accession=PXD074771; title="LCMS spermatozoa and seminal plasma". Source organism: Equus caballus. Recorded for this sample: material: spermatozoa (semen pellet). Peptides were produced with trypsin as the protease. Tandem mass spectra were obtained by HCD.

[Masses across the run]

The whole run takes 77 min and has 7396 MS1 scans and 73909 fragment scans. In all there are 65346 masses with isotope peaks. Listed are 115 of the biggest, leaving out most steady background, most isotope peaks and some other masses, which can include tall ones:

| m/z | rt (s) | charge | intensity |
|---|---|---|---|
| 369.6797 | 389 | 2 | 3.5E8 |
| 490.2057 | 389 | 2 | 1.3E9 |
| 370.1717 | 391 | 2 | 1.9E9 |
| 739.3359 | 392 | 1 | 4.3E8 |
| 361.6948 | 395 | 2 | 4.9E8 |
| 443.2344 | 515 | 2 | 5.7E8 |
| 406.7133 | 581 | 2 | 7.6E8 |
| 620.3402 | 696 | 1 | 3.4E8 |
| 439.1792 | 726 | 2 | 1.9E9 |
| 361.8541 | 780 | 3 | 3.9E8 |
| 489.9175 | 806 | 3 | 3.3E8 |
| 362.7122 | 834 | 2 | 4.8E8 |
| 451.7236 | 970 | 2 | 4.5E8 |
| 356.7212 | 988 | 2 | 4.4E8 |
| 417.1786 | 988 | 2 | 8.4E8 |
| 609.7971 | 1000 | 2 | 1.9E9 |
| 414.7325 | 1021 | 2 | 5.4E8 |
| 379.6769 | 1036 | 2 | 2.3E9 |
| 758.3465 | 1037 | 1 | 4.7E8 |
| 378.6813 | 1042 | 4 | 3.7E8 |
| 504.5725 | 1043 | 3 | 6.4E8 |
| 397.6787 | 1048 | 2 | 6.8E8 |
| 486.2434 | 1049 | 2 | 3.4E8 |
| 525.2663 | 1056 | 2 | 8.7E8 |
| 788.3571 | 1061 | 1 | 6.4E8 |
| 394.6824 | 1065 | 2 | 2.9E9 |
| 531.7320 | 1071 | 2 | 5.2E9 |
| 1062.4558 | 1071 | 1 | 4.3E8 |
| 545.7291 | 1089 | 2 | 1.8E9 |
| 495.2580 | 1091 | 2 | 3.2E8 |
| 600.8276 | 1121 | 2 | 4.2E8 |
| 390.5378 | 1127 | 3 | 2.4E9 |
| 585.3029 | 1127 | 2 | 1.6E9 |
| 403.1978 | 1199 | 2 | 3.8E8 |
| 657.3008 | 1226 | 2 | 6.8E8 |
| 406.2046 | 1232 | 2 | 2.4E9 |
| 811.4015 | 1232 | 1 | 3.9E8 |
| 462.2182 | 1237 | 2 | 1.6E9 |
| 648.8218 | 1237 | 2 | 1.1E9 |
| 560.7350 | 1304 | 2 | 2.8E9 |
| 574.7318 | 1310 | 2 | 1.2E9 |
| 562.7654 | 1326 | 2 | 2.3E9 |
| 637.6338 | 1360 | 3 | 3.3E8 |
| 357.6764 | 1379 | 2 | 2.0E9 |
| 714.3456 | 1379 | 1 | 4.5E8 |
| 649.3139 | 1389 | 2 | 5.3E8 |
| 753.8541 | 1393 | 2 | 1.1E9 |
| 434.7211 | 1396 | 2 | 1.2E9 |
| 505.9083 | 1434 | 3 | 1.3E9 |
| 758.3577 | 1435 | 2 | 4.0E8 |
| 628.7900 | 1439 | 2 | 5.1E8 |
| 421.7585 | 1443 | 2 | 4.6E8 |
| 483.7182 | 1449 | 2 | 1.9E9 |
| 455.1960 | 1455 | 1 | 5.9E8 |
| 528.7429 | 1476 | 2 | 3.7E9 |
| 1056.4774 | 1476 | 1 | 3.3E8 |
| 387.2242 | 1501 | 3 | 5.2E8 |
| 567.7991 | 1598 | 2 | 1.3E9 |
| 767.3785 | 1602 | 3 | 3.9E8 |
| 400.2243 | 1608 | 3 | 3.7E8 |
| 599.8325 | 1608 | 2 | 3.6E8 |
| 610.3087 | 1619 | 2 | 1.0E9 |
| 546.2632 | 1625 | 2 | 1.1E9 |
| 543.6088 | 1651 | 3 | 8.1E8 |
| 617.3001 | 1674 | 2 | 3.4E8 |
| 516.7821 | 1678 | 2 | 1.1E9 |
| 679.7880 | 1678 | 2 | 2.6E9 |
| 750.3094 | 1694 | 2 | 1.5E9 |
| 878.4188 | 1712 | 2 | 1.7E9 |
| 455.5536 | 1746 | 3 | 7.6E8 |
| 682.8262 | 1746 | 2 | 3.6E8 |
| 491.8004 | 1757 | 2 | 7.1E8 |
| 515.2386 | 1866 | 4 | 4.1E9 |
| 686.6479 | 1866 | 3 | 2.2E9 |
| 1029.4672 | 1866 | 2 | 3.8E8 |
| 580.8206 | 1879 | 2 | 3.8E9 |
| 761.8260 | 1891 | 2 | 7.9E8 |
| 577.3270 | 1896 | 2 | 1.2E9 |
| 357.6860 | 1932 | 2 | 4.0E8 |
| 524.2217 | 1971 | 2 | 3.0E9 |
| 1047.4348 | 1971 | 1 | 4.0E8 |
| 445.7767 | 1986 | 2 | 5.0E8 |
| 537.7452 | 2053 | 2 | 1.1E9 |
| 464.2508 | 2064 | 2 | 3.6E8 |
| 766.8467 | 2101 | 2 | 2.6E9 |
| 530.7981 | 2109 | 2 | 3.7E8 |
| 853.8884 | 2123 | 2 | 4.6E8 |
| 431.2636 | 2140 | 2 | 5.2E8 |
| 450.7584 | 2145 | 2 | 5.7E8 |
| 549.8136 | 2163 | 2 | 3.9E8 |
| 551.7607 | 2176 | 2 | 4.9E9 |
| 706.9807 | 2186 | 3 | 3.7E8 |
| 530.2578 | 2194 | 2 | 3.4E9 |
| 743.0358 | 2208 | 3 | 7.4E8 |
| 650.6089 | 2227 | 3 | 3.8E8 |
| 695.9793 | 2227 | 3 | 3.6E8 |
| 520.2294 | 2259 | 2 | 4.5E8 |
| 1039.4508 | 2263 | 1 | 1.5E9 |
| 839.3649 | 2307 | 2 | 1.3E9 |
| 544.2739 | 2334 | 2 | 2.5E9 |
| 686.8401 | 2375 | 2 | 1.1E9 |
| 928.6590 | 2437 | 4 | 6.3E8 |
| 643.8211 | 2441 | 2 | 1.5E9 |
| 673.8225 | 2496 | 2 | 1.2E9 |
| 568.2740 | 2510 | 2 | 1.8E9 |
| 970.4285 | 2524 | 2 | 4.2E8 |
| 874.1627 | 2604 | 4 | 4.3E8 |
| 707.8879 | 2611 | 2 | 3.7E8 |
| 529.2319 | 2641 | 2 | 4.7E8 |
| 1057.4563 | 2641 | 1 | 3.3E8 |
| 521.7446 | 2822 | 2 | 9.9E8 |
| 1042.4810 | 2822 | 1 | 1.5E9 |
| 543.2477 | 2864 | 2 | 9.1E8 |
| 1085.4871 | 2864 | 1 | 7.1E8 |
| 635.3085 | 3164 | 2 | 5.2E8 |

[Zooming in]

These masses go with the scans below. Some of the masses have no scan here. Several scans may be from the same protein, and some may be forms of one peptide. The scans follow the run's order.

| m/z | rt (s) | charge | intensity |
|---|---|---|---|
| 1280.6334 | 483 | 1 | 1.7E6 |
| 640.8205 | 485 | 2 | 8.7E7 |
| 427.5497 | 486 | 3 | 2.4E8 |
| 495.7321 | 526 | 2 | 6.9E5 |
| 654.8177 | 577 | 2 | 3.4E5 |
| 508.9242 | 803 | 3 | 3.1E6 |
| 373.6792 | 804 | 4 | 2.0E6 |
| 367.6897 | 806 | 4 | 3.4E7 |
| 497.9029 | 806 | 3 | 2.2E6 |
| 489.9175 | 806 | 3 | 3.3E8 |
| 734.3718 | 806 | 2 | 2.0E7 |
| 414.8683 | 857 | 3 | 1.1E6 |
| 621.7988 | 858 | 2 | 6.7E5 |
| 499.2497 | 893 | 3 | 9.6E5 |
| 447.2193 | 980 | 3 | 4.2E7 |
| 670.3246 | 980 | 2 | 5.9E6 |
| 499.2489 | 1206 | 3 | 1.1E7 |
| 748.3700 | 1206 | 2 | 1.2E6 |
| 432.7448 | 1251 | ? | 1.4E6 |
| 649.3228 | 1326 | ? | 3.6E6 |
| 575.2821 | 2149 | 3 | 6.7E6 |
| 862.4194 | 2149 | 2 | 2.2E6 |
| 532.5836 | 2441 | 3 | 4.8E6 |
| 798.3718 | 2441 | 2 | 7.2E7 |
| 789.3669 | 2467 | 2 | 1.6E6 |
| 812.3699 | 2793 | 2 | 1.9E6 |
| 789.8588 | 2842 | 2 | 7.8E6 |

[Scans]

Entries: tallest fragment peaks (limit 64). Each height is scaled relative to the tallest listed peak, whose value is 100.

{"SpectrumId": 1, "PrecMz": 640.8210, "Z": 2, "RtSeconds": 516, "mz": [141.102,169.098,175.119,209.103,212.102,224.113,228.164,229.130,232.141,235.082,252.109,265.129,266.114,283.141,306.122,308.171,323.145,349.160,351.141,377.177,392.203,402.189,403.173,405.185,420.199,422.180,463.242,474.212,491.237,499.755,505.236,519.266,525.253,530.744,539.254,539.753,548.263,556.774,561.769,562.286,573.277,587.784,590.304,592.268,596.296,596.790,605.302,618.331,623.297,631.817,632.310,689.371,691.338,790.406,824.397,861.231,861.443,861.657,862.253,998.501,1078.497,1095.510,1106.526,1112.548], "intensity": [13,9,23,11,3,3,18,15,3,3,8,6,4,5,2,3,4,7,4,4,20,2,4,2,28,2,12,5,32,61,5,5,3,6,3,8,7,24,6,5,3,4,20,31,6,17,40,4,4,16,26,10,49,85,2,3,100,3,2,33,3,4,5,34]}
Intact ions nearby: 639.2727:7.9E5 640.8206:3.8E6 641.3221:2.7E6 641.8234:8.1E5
Call: APNHAVVSQSDR
ID confidence: 99%
Protein: Lactotransferrin (LTF, O77811)
What each peak is: y1 175.119, y3 377.177, y4 505.236, y5 592.268, y6 691.338, y7 790.406, y8 861.443, y9 998.501, y9++ 499.755, y10 1112.548, y10++ 556.774, y11++ 605.302, b2 169.098, b3 283.141, b4 420.199, b5 491.237, b6 590.304, b7 689.371, b11 1106.526, y10-NH3 1095.510, y10-NH3++ 548.263, y11-H2O++ 596.296, y11-NH3++ 596.790, b3-H2O 265.129, b3-NH3 266.114, b4-H2O 402.189, b4-NH3 403.173, b5-NH3 474.212, b6-NH3 573.277, a2 141.102, a4 392.203, a5 463.242, p-H2O++ 631.817, p-NH3++ 632.310, internal HA 209.103, internal PN 212.102, internal NH-CO 224.113, internal NH 252.109, internal HAV 308.171, internal NHA 323.145, internal PNH 349.160, internal PNHAV 519.266

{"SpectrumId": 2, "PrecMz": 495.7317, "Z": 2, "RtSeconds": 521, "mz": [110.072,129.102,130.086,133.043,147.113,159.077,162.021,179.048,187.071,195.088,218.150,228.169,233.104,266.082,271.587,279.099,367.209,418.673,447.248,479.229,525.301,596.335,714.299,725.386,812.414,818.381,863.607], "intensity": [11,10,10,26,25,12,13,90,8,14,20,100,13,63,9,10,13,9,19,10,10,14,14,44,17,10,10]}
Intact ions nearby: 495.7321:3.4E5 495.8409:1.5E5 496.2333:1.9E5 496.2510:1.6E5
Call: KPVAEAESC(+57.02)
ID confidence: 99%
Protein: Lactotransferrin (LTF, O77811)
What each peak is: y1 179.048, y2 266.082, b5 525.301, b6 596.335, b7 725.386, b8 812.414, Imm-C(cam) 133.043

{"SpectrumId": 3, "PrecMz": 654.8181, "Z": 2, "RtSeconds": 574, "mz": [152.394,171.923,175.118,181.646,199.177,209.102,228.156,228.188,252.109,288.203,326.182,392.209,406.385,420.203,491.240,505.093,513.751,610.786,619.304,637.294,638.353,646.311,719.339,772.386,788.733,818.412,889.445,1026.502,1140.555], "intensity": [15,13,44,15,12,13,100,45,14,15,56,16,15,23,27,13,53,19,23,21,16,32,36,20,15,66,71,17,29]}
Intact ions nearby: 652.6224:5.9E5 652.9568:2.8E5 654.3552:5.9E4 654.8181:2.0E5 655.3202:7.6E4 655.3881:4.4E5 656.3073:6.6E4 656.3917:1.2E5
Call: APNHAVVS(+27.99)QSDR
ID confidence: 45%
Lower-ranked matches: APNHAVVSQS(+27.99)DR (45%); anything else (10%)
The doubt is over which residue is modified.
Protein: Lactotransferrin (LTF, O77811)
What each peak is, assuming the first: y1 175.118, y6 719.339, y7 818.412, y8 889.445, y9 1026.502, y9++ 513.751, y10 1140.555, y11++ 619.304, b4 420.203, b5 491.240, y11-NH3++ 610.786, a4 392.209, p-NH3++ 646.311, internal NH 252.109

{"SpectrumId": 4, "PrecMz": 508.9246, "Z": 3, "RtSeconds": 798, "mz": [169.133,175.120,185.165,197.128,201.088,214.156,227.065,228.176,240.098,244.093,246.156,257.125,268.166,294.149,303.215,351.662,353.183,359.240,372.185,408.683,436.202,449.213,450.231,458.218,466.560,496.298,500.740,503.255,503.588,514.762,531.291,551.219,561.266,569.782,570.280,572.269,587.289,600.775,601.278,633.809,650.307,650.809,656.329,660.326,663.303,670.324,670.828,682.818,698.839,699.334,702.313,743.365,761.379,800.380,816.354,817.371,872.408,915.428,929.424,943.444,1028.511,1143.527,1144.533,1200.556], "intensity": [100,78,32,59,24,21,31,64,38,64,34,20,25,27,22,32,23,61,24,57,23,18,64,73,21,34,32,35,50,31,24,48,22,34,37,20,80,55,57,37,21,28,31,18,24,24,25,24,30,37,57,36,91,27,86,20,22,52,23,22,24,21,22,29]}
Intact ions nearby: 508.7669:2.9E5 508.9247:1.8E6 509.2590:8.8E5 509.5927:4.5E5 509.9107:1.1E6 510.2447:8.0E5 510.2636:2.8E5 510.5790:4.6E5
Call: K(+57.02)PVAEAESC(+57.02)HLAR
ID confidence: 40%
Lower-ranked matches: KPVAE(+57.02)AESC(+57.02)HLAR (25%); KPVAEAE(+57.02)SC(+57.02)HLAR (10%); anything else (25%)
The doubt is over which residue is modified.
Protein: Lactotransferrin (LTF, O77811), if the peptide is right
What each peak is, assuming the first: y1 175.120, y2 246.156, y3 359.240, y4 496.298, y5 656.329, y6 743.365, y6++ 372.185, y7 872.408, y8 943.444, y10 1143.527, y10++ 572.269, y12++ 670.324, p-NH3+++ 503.255, p-NH3+++ isotope 503.588, y12++ isotope 670.828, y10 isotope 1144.533

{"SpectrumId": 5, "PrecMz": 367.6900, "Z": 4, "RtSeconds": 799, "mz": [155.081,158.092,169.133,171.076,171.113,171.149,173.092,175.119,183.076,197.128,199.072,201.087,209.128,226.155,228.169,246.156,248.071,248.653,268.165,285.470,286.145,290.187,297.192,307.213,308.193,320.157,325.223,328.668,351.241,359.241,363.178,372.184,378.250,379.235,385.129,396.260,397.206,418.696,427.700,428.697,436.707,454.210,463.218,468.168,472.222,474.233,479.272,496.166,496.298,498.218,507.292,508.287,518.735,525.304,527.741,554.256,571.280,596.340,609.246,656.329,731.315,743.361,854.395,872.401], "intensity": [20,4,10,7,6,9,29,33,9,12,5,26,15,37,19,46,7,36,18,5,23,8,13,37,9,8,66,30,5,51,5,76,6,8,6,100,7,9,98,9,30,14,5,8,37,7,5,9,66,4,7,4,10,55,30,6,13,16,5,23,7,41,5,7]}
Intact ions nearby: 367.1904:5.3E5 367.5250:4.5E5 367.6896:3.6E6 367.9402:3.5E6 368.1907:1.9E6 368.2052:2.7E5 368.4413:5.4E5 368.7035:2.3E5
Against scan 2, the neutral mass is about 477.28 Da heavier. Recurring here: scan 2's b5 and b6. Shifted by that mass: scan 2's y1 to 656.329 (y5 here), y2 to 743.361 (y6 here).
Call: KPVAEAESC(+57.02)HLAR
ID confidence: 99%
Protein: Lactotransferrin (LTF, O77811)
What each peak is: y1 175.119, y2 246.156, y3 359.241, y4 496.298, y4++ 248.653, y5 656.329, y5++ 328.668, y6 743.361, y6++ 372.184, y7 872.401, y7++ 436.707, y8++ 472.222, b2 226.155, b3 325.223, b4 396.260, b5 525.304, b6 596.340, y1-NH3 158.092, y4-NH3 479.272, y5-NH3++ 320.157, y6-H2O++ 363.178, y7-H2O 854.395, y7-H2O++ 427.700, y8-H2O++ 463.218, y9-H2O++ 527.741, b2-NH3 209.128, b3-H2O 307.213, b3-NH3 308.193, b4-H2O 378.250, b4-NH3 379.235, b5-H2O 507.292, internal PV-CO 169.133, internal VA 171.113, internal AE-CO 173.092, internal AE-H2O 183.076, internal PV 197.128, internal AE 201.087, internal SC(+57.02) 248.071, internal PVA 268.165, internal SC(+57.02)H 385.129, internal PVAE 397.206

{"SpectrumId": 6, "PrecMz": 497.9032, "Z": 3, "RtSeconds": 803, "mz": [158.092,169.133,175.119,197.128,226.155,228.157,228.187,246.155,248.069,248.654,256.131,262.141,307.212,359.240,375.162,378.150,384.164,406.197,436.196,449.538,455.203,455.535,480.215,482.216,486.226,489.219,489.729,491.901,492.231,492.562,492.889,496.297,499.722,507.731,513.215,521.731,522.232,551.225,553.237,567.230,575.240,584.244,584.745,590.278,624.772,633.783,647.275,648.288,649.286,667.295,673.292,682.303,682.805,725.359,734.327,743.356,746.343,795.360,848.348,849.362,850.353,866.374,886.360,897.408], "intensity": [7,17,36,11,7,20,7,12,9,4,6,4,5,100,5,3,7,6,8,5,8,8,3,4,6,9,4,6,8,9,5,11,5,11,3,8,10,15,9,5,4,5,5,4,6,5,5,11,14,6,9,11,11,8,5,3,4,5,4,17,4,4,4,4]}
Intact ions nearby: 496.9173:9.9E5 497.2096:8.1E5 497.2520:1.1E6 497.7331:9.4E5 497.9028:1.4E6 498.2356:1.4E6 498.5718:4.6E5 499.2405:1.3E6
Against scan 5, the neutral mass is about 23.96 Da heavier. Recurring here: that scan's b2, y1, y2, y3, y4, y4++ and y6.
Call: KPVAEAESC(+57.02)HLAR with an aluminium ion in place of three protons (+23.958 Da); the site is not settled
ID confidence: 90%
Protein: Lactotransferrin (LTF, O77811)
What each peak is: y1 175.119, y2 246.155, y3 359.240, y4 496.297, y4++ 248.654, y6 743.356, y10++ 584.244, y11++ 633.783, y12++ 682.303, y12+++ 455.203, b2 226.155, b10++ 567.230, y1-NH3 158.092, y6-H2O 725.359, y10-H2O++ 575.240, y11-H2O++ 624.772, y12-H2O++ 673.292, b3-H2O 307.212, p-H2O+++ 491.901, p-NH3+++ 492.231, internal PV-CO 169.133, internal PV 197.128, internal SC(+57.02) 248.069, internal C(+57.02)HLA 482.216, y12+++ isotope 455.535, p-NH3+++ isotope 492.562, y10++ isotope 584.745, y12++ isotope 682.805

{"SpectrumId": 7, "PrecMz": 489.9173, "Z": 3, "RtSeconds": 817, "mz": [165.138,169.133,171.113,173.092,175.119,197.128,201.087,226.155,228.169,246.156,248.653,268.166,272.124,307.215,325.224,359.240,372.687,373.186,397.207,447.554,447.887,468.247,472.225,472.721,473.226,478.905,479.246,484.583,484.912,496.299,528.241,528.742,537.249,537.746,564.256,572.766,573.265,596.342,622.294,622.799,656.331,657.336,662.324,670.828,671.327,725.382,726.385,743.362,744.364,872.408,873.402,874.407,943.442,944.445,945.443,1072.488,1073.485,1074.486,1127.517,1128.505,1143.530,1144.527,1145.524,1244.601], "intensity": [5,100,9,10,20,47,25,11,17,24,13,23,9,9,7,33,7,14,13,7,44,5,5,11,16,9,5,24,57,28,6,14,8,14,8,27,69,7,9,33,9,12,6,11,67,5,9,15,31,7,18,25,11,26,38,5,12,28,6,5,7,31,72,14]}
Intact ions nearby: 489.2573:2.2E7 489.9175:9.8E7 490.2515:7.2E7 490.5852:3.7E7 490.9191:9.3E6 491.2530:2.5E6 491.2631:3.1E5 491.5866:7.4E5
The same neutral mass as scan 5, in a different charge state and at about the same time. Recurring here: that scan's y2, y3, y4, y4++, y5, y6, y7 and y8++.
Call: KPVAEAESC(+57.02)HLAR
ID confidence: 99%
Protein: Lactotransferrin (LTF, O77811)
What each peak is: y1 175.119, y2 246.156, y3 359.240, y4 496.299, y4++ 248.653, y5 656.331, y6 743.362, y7 872.408, y8 943.442, y8++ 472.225, y9 1072.488, y10 1143.530, b2 226.155, b3 325.224, b6 596.342, b7 725.382, b3-H2O 307.215

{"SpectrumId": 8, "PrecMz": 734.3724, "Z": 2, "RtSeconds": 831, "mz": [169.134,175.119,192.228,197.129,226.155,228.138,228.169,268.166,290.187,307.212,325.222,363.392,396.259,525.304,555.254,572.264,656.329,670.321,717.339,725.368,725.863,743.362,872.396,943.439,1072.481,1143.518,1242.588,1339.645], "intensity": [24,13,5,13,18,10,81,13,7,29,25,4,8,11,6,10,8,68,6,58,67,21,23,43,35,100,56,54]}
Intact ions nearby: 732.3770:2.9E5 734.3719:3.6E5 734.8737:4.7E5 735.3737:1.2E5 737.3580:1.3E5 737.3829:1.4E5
Same neutral mass as scan 7, at another charge and at about the same time. Recurring here: that scan's b3, y1, y5, y6, y7, y8, y9 and y10.
Call: KPVAEAESC(+57.02)HLAR
ID confidence: 99%
Protein: Lactotransferrin (LTF, O77811)
What each peak is: y1 175.119, y5 656.329, y6 743.362, y7 872.396, y8 943.439, y9 1072.481, y10 1143.518, y10++ 572.264, y11 1242.588, y12 1339.645, y12++ 670.321, b2 226.155, b3 325.222, b4 396.259, b5 525.304, b10++ 555.254, b3-H2O 307.212, p-H2O++ 725.368, p-NH3++ 725.863, internal PV-CO 169.134, internal PV 197.129, internal PVA 268.166

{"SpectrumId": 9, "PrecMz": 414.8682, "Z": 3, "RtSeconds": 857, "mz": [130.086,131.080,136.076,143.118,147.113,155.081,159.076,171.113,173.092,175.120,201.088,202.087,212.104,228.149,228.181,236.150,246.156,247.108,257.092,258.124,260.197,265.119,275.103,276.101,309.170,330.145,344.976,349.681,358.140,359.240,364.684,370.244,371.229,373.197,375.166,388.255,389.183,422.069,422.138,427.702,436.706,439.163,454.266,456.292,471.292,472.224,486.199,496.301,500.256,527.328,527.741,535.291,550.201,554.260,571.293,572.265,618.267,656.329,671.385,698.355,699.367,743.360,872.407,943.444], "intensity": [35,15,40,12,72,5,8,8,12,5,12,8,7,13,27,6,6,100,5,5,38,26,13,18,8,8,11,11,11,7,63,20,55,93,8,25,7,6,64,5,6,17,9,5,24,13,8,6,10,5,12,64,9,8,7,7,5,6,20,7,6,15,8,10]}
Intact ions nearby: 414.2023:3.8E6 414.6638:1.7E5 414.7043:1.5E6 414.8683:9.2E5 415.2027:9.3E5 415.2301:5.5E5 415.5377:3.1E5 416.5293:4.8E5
Compared with scan 7, the neutral mass is about 225.15 Da lighter. Recurring here: that scan's y2, y3, y4, y5, y6, y7, y8 and y8++.
Call: VAEAESC(+57.02)HLAR
ID confidence: 90%
Protein: Lactotransferrin (LTF, O77811)
What each peak is: y1 175.120, y2 246.156, y3 359.240, y4 496.301, y5 656.329, y6 743.360, y7 872.407, y7++ 436.706, y8 943.444, y8++ 472.224, y10++ 572.265, b2 171.113, y7-H2O++ 427.702, y9-H2O++ 527.741, a2 143.118

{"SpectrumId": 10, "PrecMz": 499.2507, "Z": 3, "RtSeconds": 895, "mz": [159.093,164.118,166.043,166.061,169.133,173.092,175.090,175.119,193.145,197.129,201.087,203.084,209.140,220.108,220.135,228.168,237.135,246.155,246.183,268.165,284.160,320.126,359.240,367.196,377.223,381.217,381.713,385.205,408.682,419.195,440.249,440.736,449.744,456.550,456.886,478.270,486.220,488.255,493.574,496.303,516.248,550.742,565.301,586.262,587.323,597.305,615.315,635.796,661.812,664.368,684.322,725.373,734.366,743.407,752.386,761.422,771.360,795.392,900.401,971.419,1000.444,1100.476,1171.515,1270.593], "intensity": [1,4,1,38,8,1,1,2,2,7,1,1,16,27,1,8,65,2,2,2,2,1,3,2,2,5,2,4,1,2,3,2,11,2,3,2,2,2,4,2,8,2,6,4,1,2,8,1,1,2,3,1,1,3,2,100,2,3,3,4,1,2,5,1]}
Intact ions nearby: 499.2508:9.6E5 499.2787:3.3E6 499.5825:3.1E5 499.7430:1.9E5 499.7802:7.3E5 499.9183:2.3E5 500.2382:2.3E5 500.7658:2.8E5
Call: KPVAEAES(+27.99)C(+57.02)HLAR
ID confidence: 40%
Lower-ranked matches: anything else (60%)
Protein: Lactotransferrin (LTF, O77811), if the peptide is right
What each peak is: y1 175.119, y2 246.155, y3 359.240, y4 496.303, y6 771.360, y7 900.401, y8 971.419, y8++ 486.220, y9 1100.476, y9++ 550.742, y10 1171.515, y10++ 586.262, y11 1270.593, y11++ 635.796, y12++ 684.322, y12+++ 456.550, b7 725.373, b9 1000.444, p-NH3+++ 493.574, y12+++ isotope 456.886

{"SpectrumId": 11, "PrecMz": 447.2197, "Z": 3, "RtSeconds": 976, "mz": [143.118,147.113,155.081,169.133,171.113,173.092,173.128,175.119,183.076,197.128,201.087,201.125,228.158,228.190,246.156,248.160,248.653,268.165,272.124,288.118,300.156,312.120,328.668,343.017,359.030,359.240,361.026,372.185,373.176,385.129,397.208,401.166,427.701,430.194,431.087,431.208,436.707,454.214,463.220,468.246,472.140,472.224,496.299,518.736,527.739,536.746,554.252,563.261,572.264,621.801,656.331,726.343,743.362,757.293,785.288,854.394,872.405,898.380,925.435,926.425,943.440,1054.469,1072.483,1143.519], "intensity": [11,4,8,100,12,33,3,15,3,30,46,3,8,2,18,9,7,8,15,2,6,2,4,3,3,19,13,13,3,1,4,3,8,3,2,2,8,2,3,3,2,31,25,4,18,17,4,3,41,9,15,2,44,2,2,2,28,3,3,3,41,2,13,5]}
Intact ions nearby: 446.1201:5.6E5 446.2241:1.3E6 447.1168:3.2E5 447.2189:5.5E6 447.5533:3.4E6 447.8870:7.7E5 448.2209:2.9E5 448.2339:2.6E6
Relative to scan 9, this peptide measures about 97.05 Da heavier. The peaks in common include that scan's y4, y5, y6, y7, y7++, y8, y8++ and y10++. Moved by the same mass: that scan's b2 to 268.165 (b3 here).
Call: PVAEAESC(+57.02)HLAR
ID confidence: 99%
Protein: Lactotransferrin (LTF, O77811)
What each peak is: y1 175.119, y2 246.156, y3 359.240, y4 496.299, y4++ 248.653, y5 656.331, y5++ 328.668, y6 743.362, y6++ 372.185, y7 872.405, y7++ 436.707, y8 943.440, y8++ 472.224, y9 1072.483, y9++ 536.746, y10 1143.519, y10++ 572.264, y11++ 621.801, b2 197.128, b3 268.165, b4 397.208, b5 468.246, y7-H2O 854.394, y7-H2O++ 427.701, y8-H2O 925.435, y8-H2O++ 463.220, y9-H2O 1054.469, y9-H2O++ 527.739, y10-H2O++ 563.261, a2 169.133, internal VA-CO 143.118, internal VA 171.113, internal AE-CO 173.092, internal AE-H2O 183.076, internal AE 201.087, internal AEA 272.124, internal AES 288.118, internal VAE 300.156, internal SC(+57.02)H 385.129, internal AEAE 401.166

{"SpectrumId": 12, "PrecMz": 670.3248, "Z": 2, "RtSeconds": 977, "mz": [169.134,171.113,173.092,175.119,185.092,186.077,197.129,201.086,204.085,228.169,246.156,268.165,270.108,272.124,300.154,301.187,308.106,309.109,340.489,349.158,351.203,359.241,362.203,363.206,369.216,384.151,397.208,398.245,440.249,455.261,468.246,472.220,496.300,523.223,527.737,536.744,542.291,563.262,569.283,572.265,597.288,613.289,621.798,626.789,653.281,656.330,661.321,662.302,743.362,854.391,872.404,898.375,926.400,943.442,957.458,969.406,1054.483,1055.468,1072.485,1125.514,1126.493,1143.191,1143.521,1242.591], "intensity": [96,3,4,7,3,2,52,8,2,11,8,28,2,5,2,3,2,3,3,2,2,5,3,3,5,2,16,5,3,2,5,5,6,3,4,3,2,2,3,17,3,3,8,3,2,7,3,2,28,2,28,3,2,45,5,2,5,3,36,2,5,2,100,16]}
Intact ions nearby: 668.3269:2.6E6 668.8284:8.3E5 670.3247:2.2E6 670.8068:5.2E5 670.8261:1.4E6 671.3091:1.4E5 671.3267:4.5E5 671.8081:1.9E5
Same neutral mass as scan 11, in a different charge state and at about the same time. Shared peaks include that scan's y7, y8, y8++, y9, y9++, y10, y10++ and y11++.
Call: PVAEAESC(+57.02)HLAR
ID confidence: 99%
Protein: Lactotransferrin (LTF, O77811)
What each peak is: y1 175.119, y2 246.156, y3 359.241, y4 496.300, y5 656.330, y6 743.362, y7 872.404, y8 943.442, y8++ 472.220, y9 1072.485, y9++ 536.744, y10 1143.521, y10++ 572.265, y11 1242.591, y11++ 621.798, b2 197.129, b3 268.165, b4 397.208, b5 468.246, b6 597.288, y7-H2O 854.391, y9-H2O 1054.483, y9-NH3 1055.468, y9-H2O++ 527.737, y10-H2O 1125.514, y10-NH3 1126.493, y10-H2O++ 563.262, y11-NH3++ 613.289, a2 169.134, a4 369.216, a5 440.249, p-H2O++ 661.321, internal VA 171.113, internal AE-CO 173.092, internal AE 201.086, internal AEA 272.124, internal VAE 300.154

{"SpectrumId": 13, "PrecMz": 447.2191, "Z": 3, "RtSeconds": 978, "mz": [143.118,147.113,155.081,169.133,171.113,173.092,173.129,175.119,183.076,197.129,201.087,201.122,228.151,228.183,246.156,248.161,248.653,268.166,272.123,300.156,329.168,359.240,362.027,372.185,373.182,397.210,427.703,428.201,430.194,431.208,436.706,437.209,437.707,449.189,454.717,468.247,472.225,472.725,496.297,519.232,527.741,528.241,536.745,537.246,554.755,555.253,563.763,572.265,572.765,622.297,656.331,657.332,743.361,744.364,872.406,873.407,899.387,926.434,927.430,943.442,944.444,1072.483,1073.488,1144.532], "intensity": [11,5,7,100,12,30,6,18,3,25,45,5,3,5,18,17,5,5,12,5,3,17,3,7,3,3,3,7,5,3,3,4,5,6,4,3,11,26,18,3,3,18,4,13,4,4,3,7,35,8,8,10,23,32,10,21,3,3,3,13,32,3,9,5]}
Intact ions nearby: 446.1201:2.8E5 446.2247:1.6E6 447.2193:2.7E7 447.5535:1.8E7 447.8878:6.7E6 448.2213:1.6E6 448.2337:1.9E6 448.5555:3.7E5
Same neutral mass as scan 12, in a different charge state and at about the same time. The peaks in common include scan 12's y5, y6, y7, y8, y8++, y9, y9++ and y10++.
Call: PVAEAESC(+57.02)HLAR
ID confidence: 99%
Protein: Lactotransferrin (LTF, O77811)
What each peak is: y1 175.119, y2 246.156, y3 359.240, y4 496.297, y4++ 248.653, y5 656.331, y6 743.361, y6++ 372.185, y7 872.406, y7++ 436.706, y8 943.442, y8++ 472.225, y9 1072.483, y9++ 536.745, y10++ 572.265, b2 197.129, b3 268.166, b4 397.210, b5 468.247, y7-H2O++ 427.703, y9-H2O++ 527.741, a2 169.133, internal VA-CO 143.118, internal VA 171.113, internal AE-CO 173.092, internal AE-H2O 183.076, internal AE 201.087, internal AEA 272.123, internal VAE 300.156

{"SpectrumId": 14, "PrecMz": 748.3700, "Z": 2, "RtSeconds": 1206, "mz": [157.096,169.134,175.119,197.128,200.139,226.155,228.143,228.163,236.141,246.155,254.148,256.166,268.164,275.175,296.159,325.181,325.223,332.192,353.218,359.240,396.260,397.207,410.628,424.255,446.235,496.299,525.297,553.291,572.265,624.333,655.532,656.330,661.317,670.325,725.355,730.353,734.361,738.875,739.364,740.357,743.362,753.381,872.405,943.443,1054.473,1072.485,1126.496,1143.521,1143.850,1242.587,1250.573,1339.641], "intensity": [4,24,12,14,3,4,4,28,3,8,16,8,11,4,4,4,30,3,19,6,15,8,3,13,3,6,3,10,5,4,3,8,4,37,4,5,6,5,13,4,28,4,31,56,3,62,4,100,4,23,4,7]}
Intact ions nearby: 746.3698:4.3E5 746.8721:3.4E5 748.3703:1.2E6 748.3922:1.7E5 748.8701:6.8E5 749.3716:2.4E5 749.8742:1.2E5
Against scan 5, this peptide measures about 27.99 Da heavier. Recurring here: that scan's y1, y2, y3, y4, y5, y6 and y7. Shifted by that mass: scan 5's b2 to 254.148, b3 to 353.218, b4 to 424.255, b6 to 624.333.
Call: (+27.99)-KPVAEAESC(+57.02)HLAR
ID confidence: 90%
Protein: Lactotransferrin (LTF, O77811)
What each peak is: y1 175.119, y2 246.155, y3 359.240, y4 496.299, y5 656.330, y6 743.362, y7 872.405, y8 943.443, y9 1072.485, y10 1143.521, y10++ 572.265, y11 1242.587, y12 1339.641, y12++ 670.325, b1 157.096, b2 254.148, b3 353.218, b4 424.255, b6 624.333, b7 753.381, b11 1250.573, b12++ 661.317, y6-H2O 725.355, y9-H2O 1054.473, y10-NH3 1126.496, b2-H2O 236.141, a2 226.155, a3 325.223, a4 396.260, p-H2O++ 739.364, internal PV-CO 169.134, internal PV 197.128, internal PVA 268.164, internal PVAE 397.207

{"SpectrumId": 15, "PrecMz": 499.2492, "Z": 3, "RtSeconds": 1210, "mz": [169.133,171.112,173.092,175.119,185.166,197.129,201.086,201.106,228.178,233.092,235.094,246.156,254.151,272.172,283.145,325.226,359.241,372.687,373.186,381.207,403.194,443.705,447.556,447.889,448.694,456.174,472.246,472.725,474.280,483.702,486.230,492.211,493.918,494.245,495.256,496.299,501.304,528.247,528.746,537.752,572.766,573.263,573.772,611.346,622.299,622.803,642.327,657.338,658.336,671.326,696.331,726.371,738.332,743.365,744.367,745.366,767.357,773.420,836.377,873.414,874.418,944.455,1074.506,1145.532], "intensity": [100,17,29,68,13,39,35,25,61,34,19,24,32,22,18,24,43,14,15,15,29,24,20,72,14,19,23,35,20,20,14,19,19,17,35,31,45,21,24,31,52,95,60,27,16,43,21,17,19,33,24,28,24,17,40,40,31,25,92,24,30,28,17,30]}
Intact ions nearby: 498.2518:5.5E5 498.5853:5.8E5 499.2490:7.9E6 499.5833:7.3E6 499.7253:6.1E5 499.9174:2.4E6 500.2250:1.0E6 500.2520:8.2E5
Same neutral mass and time as scan 14, whose b2, y2, y3, y4 and y6 are here too. So this is probably the same peptide, though this scan can't settle it alone.
Call: none found

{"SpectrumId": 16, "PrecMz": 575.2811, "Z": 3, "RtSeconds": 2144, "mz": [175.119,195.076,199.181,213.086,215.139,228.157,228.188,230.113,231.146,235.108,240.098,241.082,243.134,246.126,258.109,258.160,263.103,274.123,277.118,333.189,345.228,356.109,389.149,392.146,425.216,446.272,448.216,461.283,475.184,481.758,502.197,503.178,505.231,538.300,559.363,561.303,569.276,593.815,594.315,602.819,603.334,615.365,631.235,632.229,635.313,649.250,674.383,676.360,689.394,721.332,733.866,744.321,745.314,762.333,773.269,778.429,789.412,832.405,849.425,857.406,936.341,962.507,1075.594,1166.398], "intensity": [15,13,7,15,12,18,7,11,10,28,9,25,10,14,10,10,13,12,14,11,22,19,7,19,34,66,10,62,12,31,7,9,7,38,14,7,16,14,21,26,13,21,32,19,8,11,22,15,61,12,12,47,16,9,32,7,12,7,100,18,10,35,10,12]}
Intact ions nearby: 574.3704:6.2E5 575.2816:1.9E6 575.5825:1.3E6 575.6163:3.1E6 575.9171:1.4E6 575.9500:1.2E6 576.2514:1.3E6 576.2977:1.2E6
Call: QEDFELLC(+57.02)LDGTRK
ID confidence: 99%
Protein: Lactotransferrin (LTF, O77811)
What each peak is: y4 461.283, y4++ 231.146, y6 689.394, y7 849.425, y7++ 425.216, y8 962.507, y8++ 481.758, y9 1075.594, y9++ 538.300, y10++ 602.819, y11++ 676.360, y12++ 733.866, b2 258.109, b5 649.250, b6 762.333, y7-NH3 832.405, y10-H2O++ 593.815, y10-NH3++ 594.315, b2-H2O 240.098, b2-NH3 241.082, b3-NH3 356.109, b4-H2O 502.197, b4-NH3 503.178, b5-H2O 631.235, b6-H2O 744.321, b7-H2O 857.406, a2 230.113, p-H2O+++ 569.276, internal EL-CO 215.139, internal DF-CO 235.108, internal EL 243.134, internal LC(+57.02)-CO 246.126, internal DF 263.103, internal LC(+57.02) 274.123, internal FE 277.118, internal C(+57.02)LD 389.149, internal EDF 392.146, internal DFEL 505.231

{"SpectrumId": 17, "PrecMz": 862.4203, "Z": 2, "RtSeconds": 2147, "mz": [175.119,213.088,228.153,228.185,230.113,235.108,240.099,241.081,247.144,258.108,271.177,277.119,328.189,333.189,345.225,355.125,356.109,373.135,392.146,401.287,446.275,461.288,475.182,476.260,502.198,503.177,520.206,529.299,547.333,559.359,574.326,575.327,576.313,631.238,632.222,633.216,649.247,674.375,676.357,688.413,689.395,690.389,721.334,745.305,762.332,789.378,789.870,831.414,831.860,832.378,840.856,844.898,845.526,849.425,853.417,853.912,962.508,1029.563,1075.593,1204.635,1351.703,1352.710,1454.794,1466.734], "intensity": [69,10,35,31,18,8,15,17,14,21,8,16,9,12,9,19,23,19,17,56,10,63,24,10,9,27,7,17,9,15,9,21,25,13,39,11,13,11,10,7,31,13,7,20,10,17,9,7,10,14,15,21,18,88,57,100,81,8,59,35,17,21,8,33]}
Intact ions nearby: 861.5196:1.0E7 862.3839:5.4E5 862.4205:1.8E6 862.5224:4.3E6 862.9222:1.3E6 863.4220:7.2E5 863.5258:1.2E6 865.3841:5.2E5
The same neutral mass as scan 16, in a different charge state and at about the same time. Recurring here: scan 16's b5, b6, y4, y6, y7, y8, y9 and y11++.
Call: QEDFELLC(+57.02)LDGTRK
ID confidence: 99%
Protein: Lactotransferrin (LTF, O77811)
What each peak is: y4 461.288, y5 576.313, y6 689.395, y7 849.425, y8 962.508, y9 1075.593, y10 1204.635, y11 1351.703, y11++ 676.357, y12 1466.734, b2 258.108, b3 373.135, b4 520.206, b5 649.247, b6 762.332, y7-H2O 831.414, y9-H2O++ 529.299, y13-NH3++ 789.870, b2-H2O 240.099, b2-NH3 241.081, b3-H2O 355.125, b3-NH3 356.109, b4-H2O 502.198, b4-NH3 503.177, b5-H2O 631.238, b5-NH3 632.222, b6-NH3 745.305, a2 230.113, p-H2O++ 853.417, p-NH3++ 853.912, internal FE 277.119, internal EDF 392.146, y11 isotope 1352.710

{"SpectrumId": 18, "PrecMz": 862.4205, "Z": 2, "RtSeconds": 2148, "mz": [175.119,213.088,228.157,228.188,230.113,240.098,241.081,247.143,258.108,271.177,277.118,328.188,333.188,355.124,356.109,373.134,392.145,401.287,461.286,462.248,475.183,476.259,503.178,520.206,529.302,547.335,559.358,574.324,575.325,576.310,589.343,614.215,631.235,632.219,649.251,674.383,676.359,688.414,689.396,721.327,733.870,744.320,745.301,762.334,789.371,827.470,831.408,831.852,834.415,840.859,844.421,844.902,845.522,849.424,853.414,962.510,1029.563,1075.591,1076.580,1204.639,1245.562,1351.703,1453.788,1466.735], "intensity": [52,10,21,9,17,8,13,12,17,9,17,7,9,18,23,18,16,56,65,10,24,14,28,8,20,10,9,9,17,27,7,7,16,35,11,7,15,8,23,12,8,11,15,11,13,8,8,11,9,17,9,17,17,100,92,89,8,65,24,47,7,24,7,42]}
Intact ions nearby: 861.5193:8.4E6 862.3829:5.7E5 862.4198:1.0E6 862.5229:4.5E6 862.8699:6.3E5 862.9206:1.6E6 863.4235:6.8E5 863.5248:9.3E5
Same precursor as scan 17 and at about the same time. The peaks in common include that scan's y6, y7, y8, y9, y10, y11, y11++ and y12.
Call: QEDFELLC(+57.02)LDGTRK
ID confidence: 99%
Protein: Lactotransferrin (LTF, O77811)
What each peak is: y4 461.286, y5 576.310, y6 689.396, y7 849.424, y8 962.510, y9 1075.591, y10 1204.639, y11 1351.703, y11++ 676.359, y12 1466.735, y12++ 733.870, b2 258.108, b3 373.134, b4 520.206, b5 649.251, b6 762.334, b13++ 789.371, y7-H2O 831.408, y9-H2O++ 529.302, b2-H2O 240.098, b2-NH3 241.081, b3-H2O 355.124, b3-NH3 356.109, b4-NH3 503.178, b5-H2O 631.235, b5-NH3 632.219, b6-H2O 744.320, b6-NH3 745.301, b10-H2O 1245.562, a2 230.113, p-H2O++ 853.414, internal FE 277.118, internal EDF 392.145

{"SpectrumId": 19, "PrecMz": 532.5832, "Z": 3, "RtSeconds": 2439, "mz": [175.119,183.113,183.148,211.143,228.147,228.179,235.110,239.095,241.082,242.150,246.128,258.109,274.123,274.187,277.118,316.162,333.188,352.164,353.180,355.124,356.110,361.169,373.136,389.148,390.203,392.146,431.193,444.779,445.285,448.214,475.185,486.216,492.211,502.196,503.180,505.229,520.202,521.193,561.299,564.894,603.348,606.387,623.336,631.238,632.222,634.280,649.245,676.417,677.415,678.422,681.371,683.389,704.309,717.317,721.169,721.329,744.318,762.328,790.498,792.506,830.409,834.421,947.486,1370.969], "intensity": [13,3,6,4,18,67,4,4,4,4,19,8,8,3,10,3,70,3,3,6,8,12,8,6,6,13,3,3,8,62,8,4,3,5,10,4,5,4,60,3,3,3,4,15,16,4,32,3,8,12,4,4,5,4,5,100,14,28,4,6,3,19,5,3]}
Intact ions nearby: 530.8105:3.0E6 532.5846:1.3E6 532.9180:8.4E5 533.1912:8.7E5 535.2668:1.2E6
Relative to scan 16, the neutral mass is about 128.09 Da lighter. Recurring here: scan 16's b2, b5 and b6. Moved by the same mass, divided by the ion's charge: scan 16's y4 to 333.188 (y3 here), y6 to 561.299 (y5 here), y7 to 721.329 (y6 here), y7++ to 361.169 (y6++ here), y8 to 834.421 (y7 here).
Call: QEDFELLC(+57.02)LDGTR
ID confidence: 99%
Protein: Lactotransferrin (LTF, O77811)
What each peak is: y1 175.119, y3 333.188, y4 448.214, y5 561.299, y6 721.329, y6++ 361.169, y7 834.421, b2 258.109, b3 373.136, b4 520.202, b5 649.245, b6 762.328, y3-NH3 316.162, y4-NH3 431.193, y6-NH3 704.309, y6-H2O++ 352.164, b2-NH3 241.082, b3-H2O 355.124, b3-NH3 356.110, b4-H2O 502.196, b4-NH3 503.180, b5-H2O 631.238, b5-NH3 632.222, b6-H2O 744.318, a4 492.211, internal LC(+57.02)-CO 246.128, internal LC(+57.02) 274.123, internal FE 277.118, internal C(+57.02)LD 389.148, internal FEL 390.203, internal EDF 392.146, internal DFEL 505.229

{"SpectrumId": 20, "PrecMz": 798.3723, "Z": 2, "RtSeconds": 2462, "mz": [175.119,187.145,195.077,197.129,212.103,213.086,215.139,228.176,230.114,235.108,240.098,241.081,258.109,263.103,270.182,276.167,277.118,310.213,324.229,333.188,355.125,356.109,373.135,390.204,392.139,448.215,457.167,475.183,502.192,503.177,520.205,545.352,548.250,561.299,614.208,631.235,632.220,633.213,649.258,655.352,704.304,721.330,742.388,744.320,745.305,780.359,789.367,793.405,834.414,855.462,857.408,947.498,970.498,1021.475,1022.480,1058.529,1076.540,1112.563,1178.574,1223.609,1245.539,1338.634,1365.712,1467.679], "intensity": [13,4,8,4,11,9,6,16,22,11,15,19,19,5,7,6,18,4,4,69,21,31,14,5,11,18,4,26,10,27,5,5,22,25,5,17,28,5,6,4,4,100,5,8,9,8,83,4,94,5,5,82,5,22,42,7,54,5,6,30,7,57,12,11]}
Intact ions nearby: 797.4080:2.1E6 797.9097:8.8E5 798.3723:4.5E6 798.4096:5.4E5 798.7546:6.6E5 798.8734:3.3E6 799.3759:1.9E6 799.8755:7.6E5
The same neutral mass as scan 19, at another charge and at about the same time. Shared peaks include scan 19's b3, b4, y1, y3, y4, y5, y6 and y7.
Call: QEDFELLC(+57.02)LDGTR
ID confidence: 99%
Protein: Lactotransferrin (LTF, O77811)
What each peak is: y1 175.119, y2 276.167, y3 333.188, y4 448.215, y5 561.299, y6 721.330, y7 834.414, y8 947.498, y9 1076.540, y10 1223.609, y11 1338.634, y12 1467.679, b2 258.109, b3 373.135, b4 520.205, y6-NH3 704.304, y9-H2O 1058.529, b2-H2O 240.098, b2-NH3 241.081, b3-H2O 355.125, b3-NH3 356.109, b4-H2O 502.192, b4-NH3 503.177, b5-H2O 631.235, b5-NH3 632.220, b6-H2O 744.320, b6-NH3 745.305, b7-H2O 857.408, b10-H2O 1245.539, a2 230.114, p-H2O++ 789.367, internal DF-CO 235.108, internal DF 263.103, internal FE 277.118, internal FEL 390.204
Further peaks fit a co-eluting peptide: LTLYDIAHTPGVAADLSHIETR (3+), giving b2 215.139, y5 655.352, y6 742.388, y8 970.498, y10 1112.563, y13 1365.712

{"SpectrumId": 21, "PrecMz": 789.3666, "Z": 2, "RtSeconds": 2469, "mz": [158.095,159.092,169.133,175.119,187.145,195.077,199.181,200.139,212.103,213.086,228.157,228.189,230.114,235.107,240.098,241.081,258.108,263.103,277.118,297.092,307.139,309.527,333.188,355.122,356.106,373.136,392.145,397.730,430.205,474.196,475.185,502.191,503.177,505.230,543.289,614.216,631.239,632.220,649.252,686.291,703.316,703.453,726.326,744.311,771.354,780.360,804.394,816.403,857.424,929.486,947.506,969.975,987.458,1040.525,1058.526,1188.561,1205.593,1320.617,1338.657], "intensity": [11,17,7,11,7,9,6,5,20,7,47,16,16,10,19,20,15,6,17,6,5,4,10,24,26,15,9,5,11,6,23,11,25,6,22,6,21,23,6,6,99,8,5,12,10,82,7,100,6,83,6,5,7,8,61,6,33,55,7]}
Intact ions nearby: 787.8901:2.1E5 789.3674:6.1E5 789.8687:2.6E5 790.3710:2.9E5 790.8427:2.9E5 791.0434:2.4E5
Relative to scan 19, this peptide measures about 18.01 Da lighter. Shared peaks include scan 19's b2, b3, b5, y1 and y3. Shifted by that mass: that scan's y4 to 430.205, y5 to 543.289, y6 to 703.316, y7 to 816.403.
Call: QEDFELLC(+57.02)LD(-18.01)GTR
ID confidence: 90%
Protein: Lactotransferrin (LTF, O77811)
What each peak is: y1 175.119, y3 333.188, y4 430.205, y5 543.289, y6 703.316, y7 816.403, y8 929.486, y9 1058.526, y10 1205.593, y11 1320.617, b2 258.108, b3 373.136, b5 649.252, y1-NH3 158.095, y6-NH3 686.291, y9-H2O 1040.525, y10-NH3 1188.561, b2-H2O 240.098, b2-NH3 241.081, b3-H2O 355.122, b3-NH3 356.106, b4-H2O 502.191, b4-NH3 503.177, b5-H2O 631.239, b5-NH3 632.220, b6-H2O 744.311, a2 230.114, p-H2O++ 780.360, internal DF-CO 235.107, internal DF 263.103, internal FE 277.118, internal EDF 392.145, internal DFEL 505.230

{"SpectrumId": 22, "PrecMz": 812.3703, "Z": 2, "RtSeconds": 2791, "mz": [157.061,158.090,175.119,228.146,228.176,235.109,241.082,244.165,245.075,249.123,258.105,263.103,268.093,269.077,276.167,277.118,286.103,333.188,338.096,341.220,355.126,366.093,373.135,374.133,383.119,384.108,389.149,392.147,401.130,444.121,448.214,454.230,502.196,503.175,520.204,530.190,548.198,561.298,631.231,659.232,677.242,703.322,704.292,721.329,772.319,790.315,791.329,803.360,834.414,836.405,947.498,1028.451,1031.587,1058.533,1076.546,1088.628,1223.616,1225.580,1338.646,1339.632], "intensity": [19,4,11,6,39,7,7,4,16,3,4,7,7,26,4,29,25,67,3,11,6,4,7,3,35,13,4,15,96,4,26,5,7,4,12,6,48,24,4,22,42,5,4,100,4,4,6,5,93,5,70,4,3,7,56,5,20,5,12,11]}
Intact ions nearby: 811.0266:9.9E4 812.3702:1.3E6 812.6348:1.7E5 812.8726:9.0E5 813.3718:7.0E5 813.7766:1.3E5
Relative to scan 20, this peptide measures about 28.00 Da heavier. The peaks in common include that scan's y4, y5, y6, y7, y8, y9, y10 and y11. Shifted by that mass: scan 20's b2 to 286.103, b3 to 401.130, b4 to 548.198.
Call: (+27.99)-QEDFELLC(+57.02)LDGTR
ID confidence: 85%
Lower-ranked matches: anything else (15%)
Protein: Lactotransferrin (LTF, O77811)
What each peak is: y1 175.119, y2 276.167, y3 333.188, y4 448.214, y5 561.298, y6 721.329, y7 834.414, y8 947.498, y9 1076.546, y10 1223.616, y11 1338.646, b1 157.061, b2 286.103, b3 401.130, b4 548.198, b5 677.242, y1-NH3 158.090, y6-H2O 703.322, y9-H2O 1058.533, b2-H2O 268.093, b2-NH3 269.077, b3-H2O 383.119, b3-NH3 384.108, b4-H2O 530.190, b5-H2O 659.232, b6-H2O 772.319, a3 373.135, a4 520.204, p-H2O++ 803.360, internal DF-CO 235.109, internal ED 245.075, internal FE-CO 249.123, internal DF 263.103, internal FE 277.118, internal EDF-H2O 374.133, internal C(+57.02)LD 389.149, internal EDF 392.147

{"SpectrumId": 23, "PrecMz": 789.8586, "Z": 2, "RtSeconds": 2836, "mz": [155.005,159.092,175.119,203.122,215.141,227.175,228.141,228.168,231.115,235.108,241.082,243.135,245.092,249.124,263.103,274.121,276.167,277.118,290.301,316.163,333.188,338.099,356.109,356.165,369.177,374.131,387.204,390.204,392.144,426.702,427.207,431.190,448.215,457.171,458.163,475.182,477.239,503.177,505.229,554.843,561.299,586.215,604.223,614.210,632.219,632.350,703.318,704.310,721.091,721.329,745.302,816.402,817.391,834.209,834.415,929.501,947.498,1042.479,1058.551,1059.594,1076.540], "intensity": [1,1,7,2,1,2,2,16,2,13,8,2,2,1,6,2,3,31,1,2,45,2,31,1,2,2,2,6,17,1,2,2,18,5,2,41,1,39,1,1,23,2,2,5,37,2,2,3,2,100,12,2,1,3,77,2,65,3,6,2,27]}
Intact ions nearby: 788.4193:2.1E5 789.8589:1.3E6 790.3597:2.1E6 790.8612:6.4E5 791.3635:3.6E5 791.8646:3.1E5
Compared with scan 19, the neutral mass is about 17.03 Da lighter. The peaks in common include scan 19's y1, y3, y4, y5, y6 and y7. Shifted by that mass: that scan's b2 to 241.082, b3 to 356.109, b4 to 503.177, b5 to 632.219, b6 to 745.302.
Call: (-17.03)-QEDFELLC(+57.02)LDGTR
ID confidence: 99%
Protein: Lactotransferrin (LTF, O77811)
What each peak is: y1 175.119, y2 276.167, y3 333.188, y4 448.215, y5 561.299, y6 721.329, y7 834.415, y8 947.498, y9 1076.540, b2 241.082, b3 356.109, b4 503.177, b5 632.219, b6 745.302, y3-NH3 316.163, y4-NH3 431.190, y6-H2O 703.318, y7-H2O 816.402, y7-NH3 817.391, b3-H2O 338.099, b5-H2O 614.210, a4 475.182, a5 604.223, internal EL-CO 215.141, internal LL 227.175, internal DF-CO 235.108, internal EL 243.135, internal FE-CO 249.124, internal DF 263.103, internal LC(+57.02) 274.121, internal FE 277.118, internal LLC(+57.02) 387.204, internal FEL 390.204, internal EDF 392.144, internal DFEL 505.229

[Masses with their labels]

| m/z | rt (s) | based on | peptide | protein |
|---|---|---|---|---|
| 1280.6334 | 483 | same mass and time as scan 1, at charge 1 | APNHAVVSQSDR | LTF |
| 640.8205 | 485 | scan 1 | APNHAVVSQSDR | LTF |
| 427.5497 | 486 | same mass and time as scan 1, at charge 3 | APNHAVVSQSDR | LTF |
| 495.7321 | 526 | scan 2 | KPVAEAESC(+57.02) | LTF |
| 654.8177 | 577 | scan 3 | APNHAVVS(+27.99)QSDR (site uncertain) | LTF |
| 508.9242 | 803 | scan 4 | K(+57.02)PVAEAESC(+57.02)HLAR (only a guess) | LTF, if the peptide is right |
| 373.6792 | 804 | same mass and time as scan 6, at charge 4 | KPVAEAESC(+57.02)HLAR with an aluminium ion in place of three protons (+23.958 Da); the site is not settled | LTF |
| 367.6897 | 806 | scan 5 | KPVAEAESC(+57.02)HLAR | LTF |
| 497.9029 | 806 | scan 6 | KPVAEAESC(+57.02)HLAR + an aluminium ion in place of three protons (+23.958 Da) (site open) | LTF |
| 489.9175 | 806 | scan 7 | KPVAEAESC(+57.02)HLAR | LTF |
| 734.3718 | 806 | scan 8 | KPVAEAESC(+57.02)HLAR | LTF |
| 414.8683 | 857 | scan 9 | VAEAESC(+57.02)HLAR | LTF |
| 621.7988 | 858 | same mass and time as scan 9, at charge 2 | VAEAESC(+57.02)HLAR | LTF |
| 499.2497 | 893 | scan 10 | KPVAEAES(+27.99)C(+57.02)HLAR (only a guess) | LTF, if the peptide is right |
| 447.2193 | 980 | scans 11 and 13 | PVAEAESC(+57.02)HLAR | LTF |
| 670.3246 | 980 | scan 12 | PVAEAESC(+57.02)HLAR | LTF |
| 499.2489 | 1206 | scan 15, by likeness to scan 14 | (+27.99)-KPVAEAESC(+57.02)HLAR | LTF |
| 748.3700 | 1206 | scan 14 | (+27.99)-KPVAEAESC(+57.02)HLAR | LTF |
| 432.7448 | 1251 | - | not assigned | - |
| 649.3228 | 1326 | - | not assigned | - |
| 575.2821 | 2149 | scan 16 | QEDFELLC(+57.02)LDGTRK | LTF |
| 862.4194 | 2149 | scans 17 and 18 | QEDFELLC(+57.02)LDGTRK | LTF |
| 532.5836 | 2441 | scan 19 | QEDFELLC(+57.02)LDGTR | LTF |
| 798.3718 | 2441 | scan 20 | QEDFELLC(+57.02)LDGTR | LTF |
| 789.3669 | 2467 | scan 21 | QEDFELLC(+57.02)LD(-18.01)GTR | LTF |
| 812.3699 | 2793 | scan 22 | (+27.99)-QEDFELLC(+57.02)LDGTR | LTF |
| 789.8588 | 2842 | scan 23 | (-17.03)-QEDFELLC(+57.02)LDGTR | LTF |

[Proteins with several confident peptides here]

- Scans 1, 2, 3, 5, 6, 7, 8, 9, 11, 12, 13, 14, 16, 17, 18, 19, 20, 21, 22 and 23: 7 peptides of Lactotransferrin (LTF, O77811). These scans cover residues 572-609 of its 695 residues. Scans 4 and 10 may belong here too.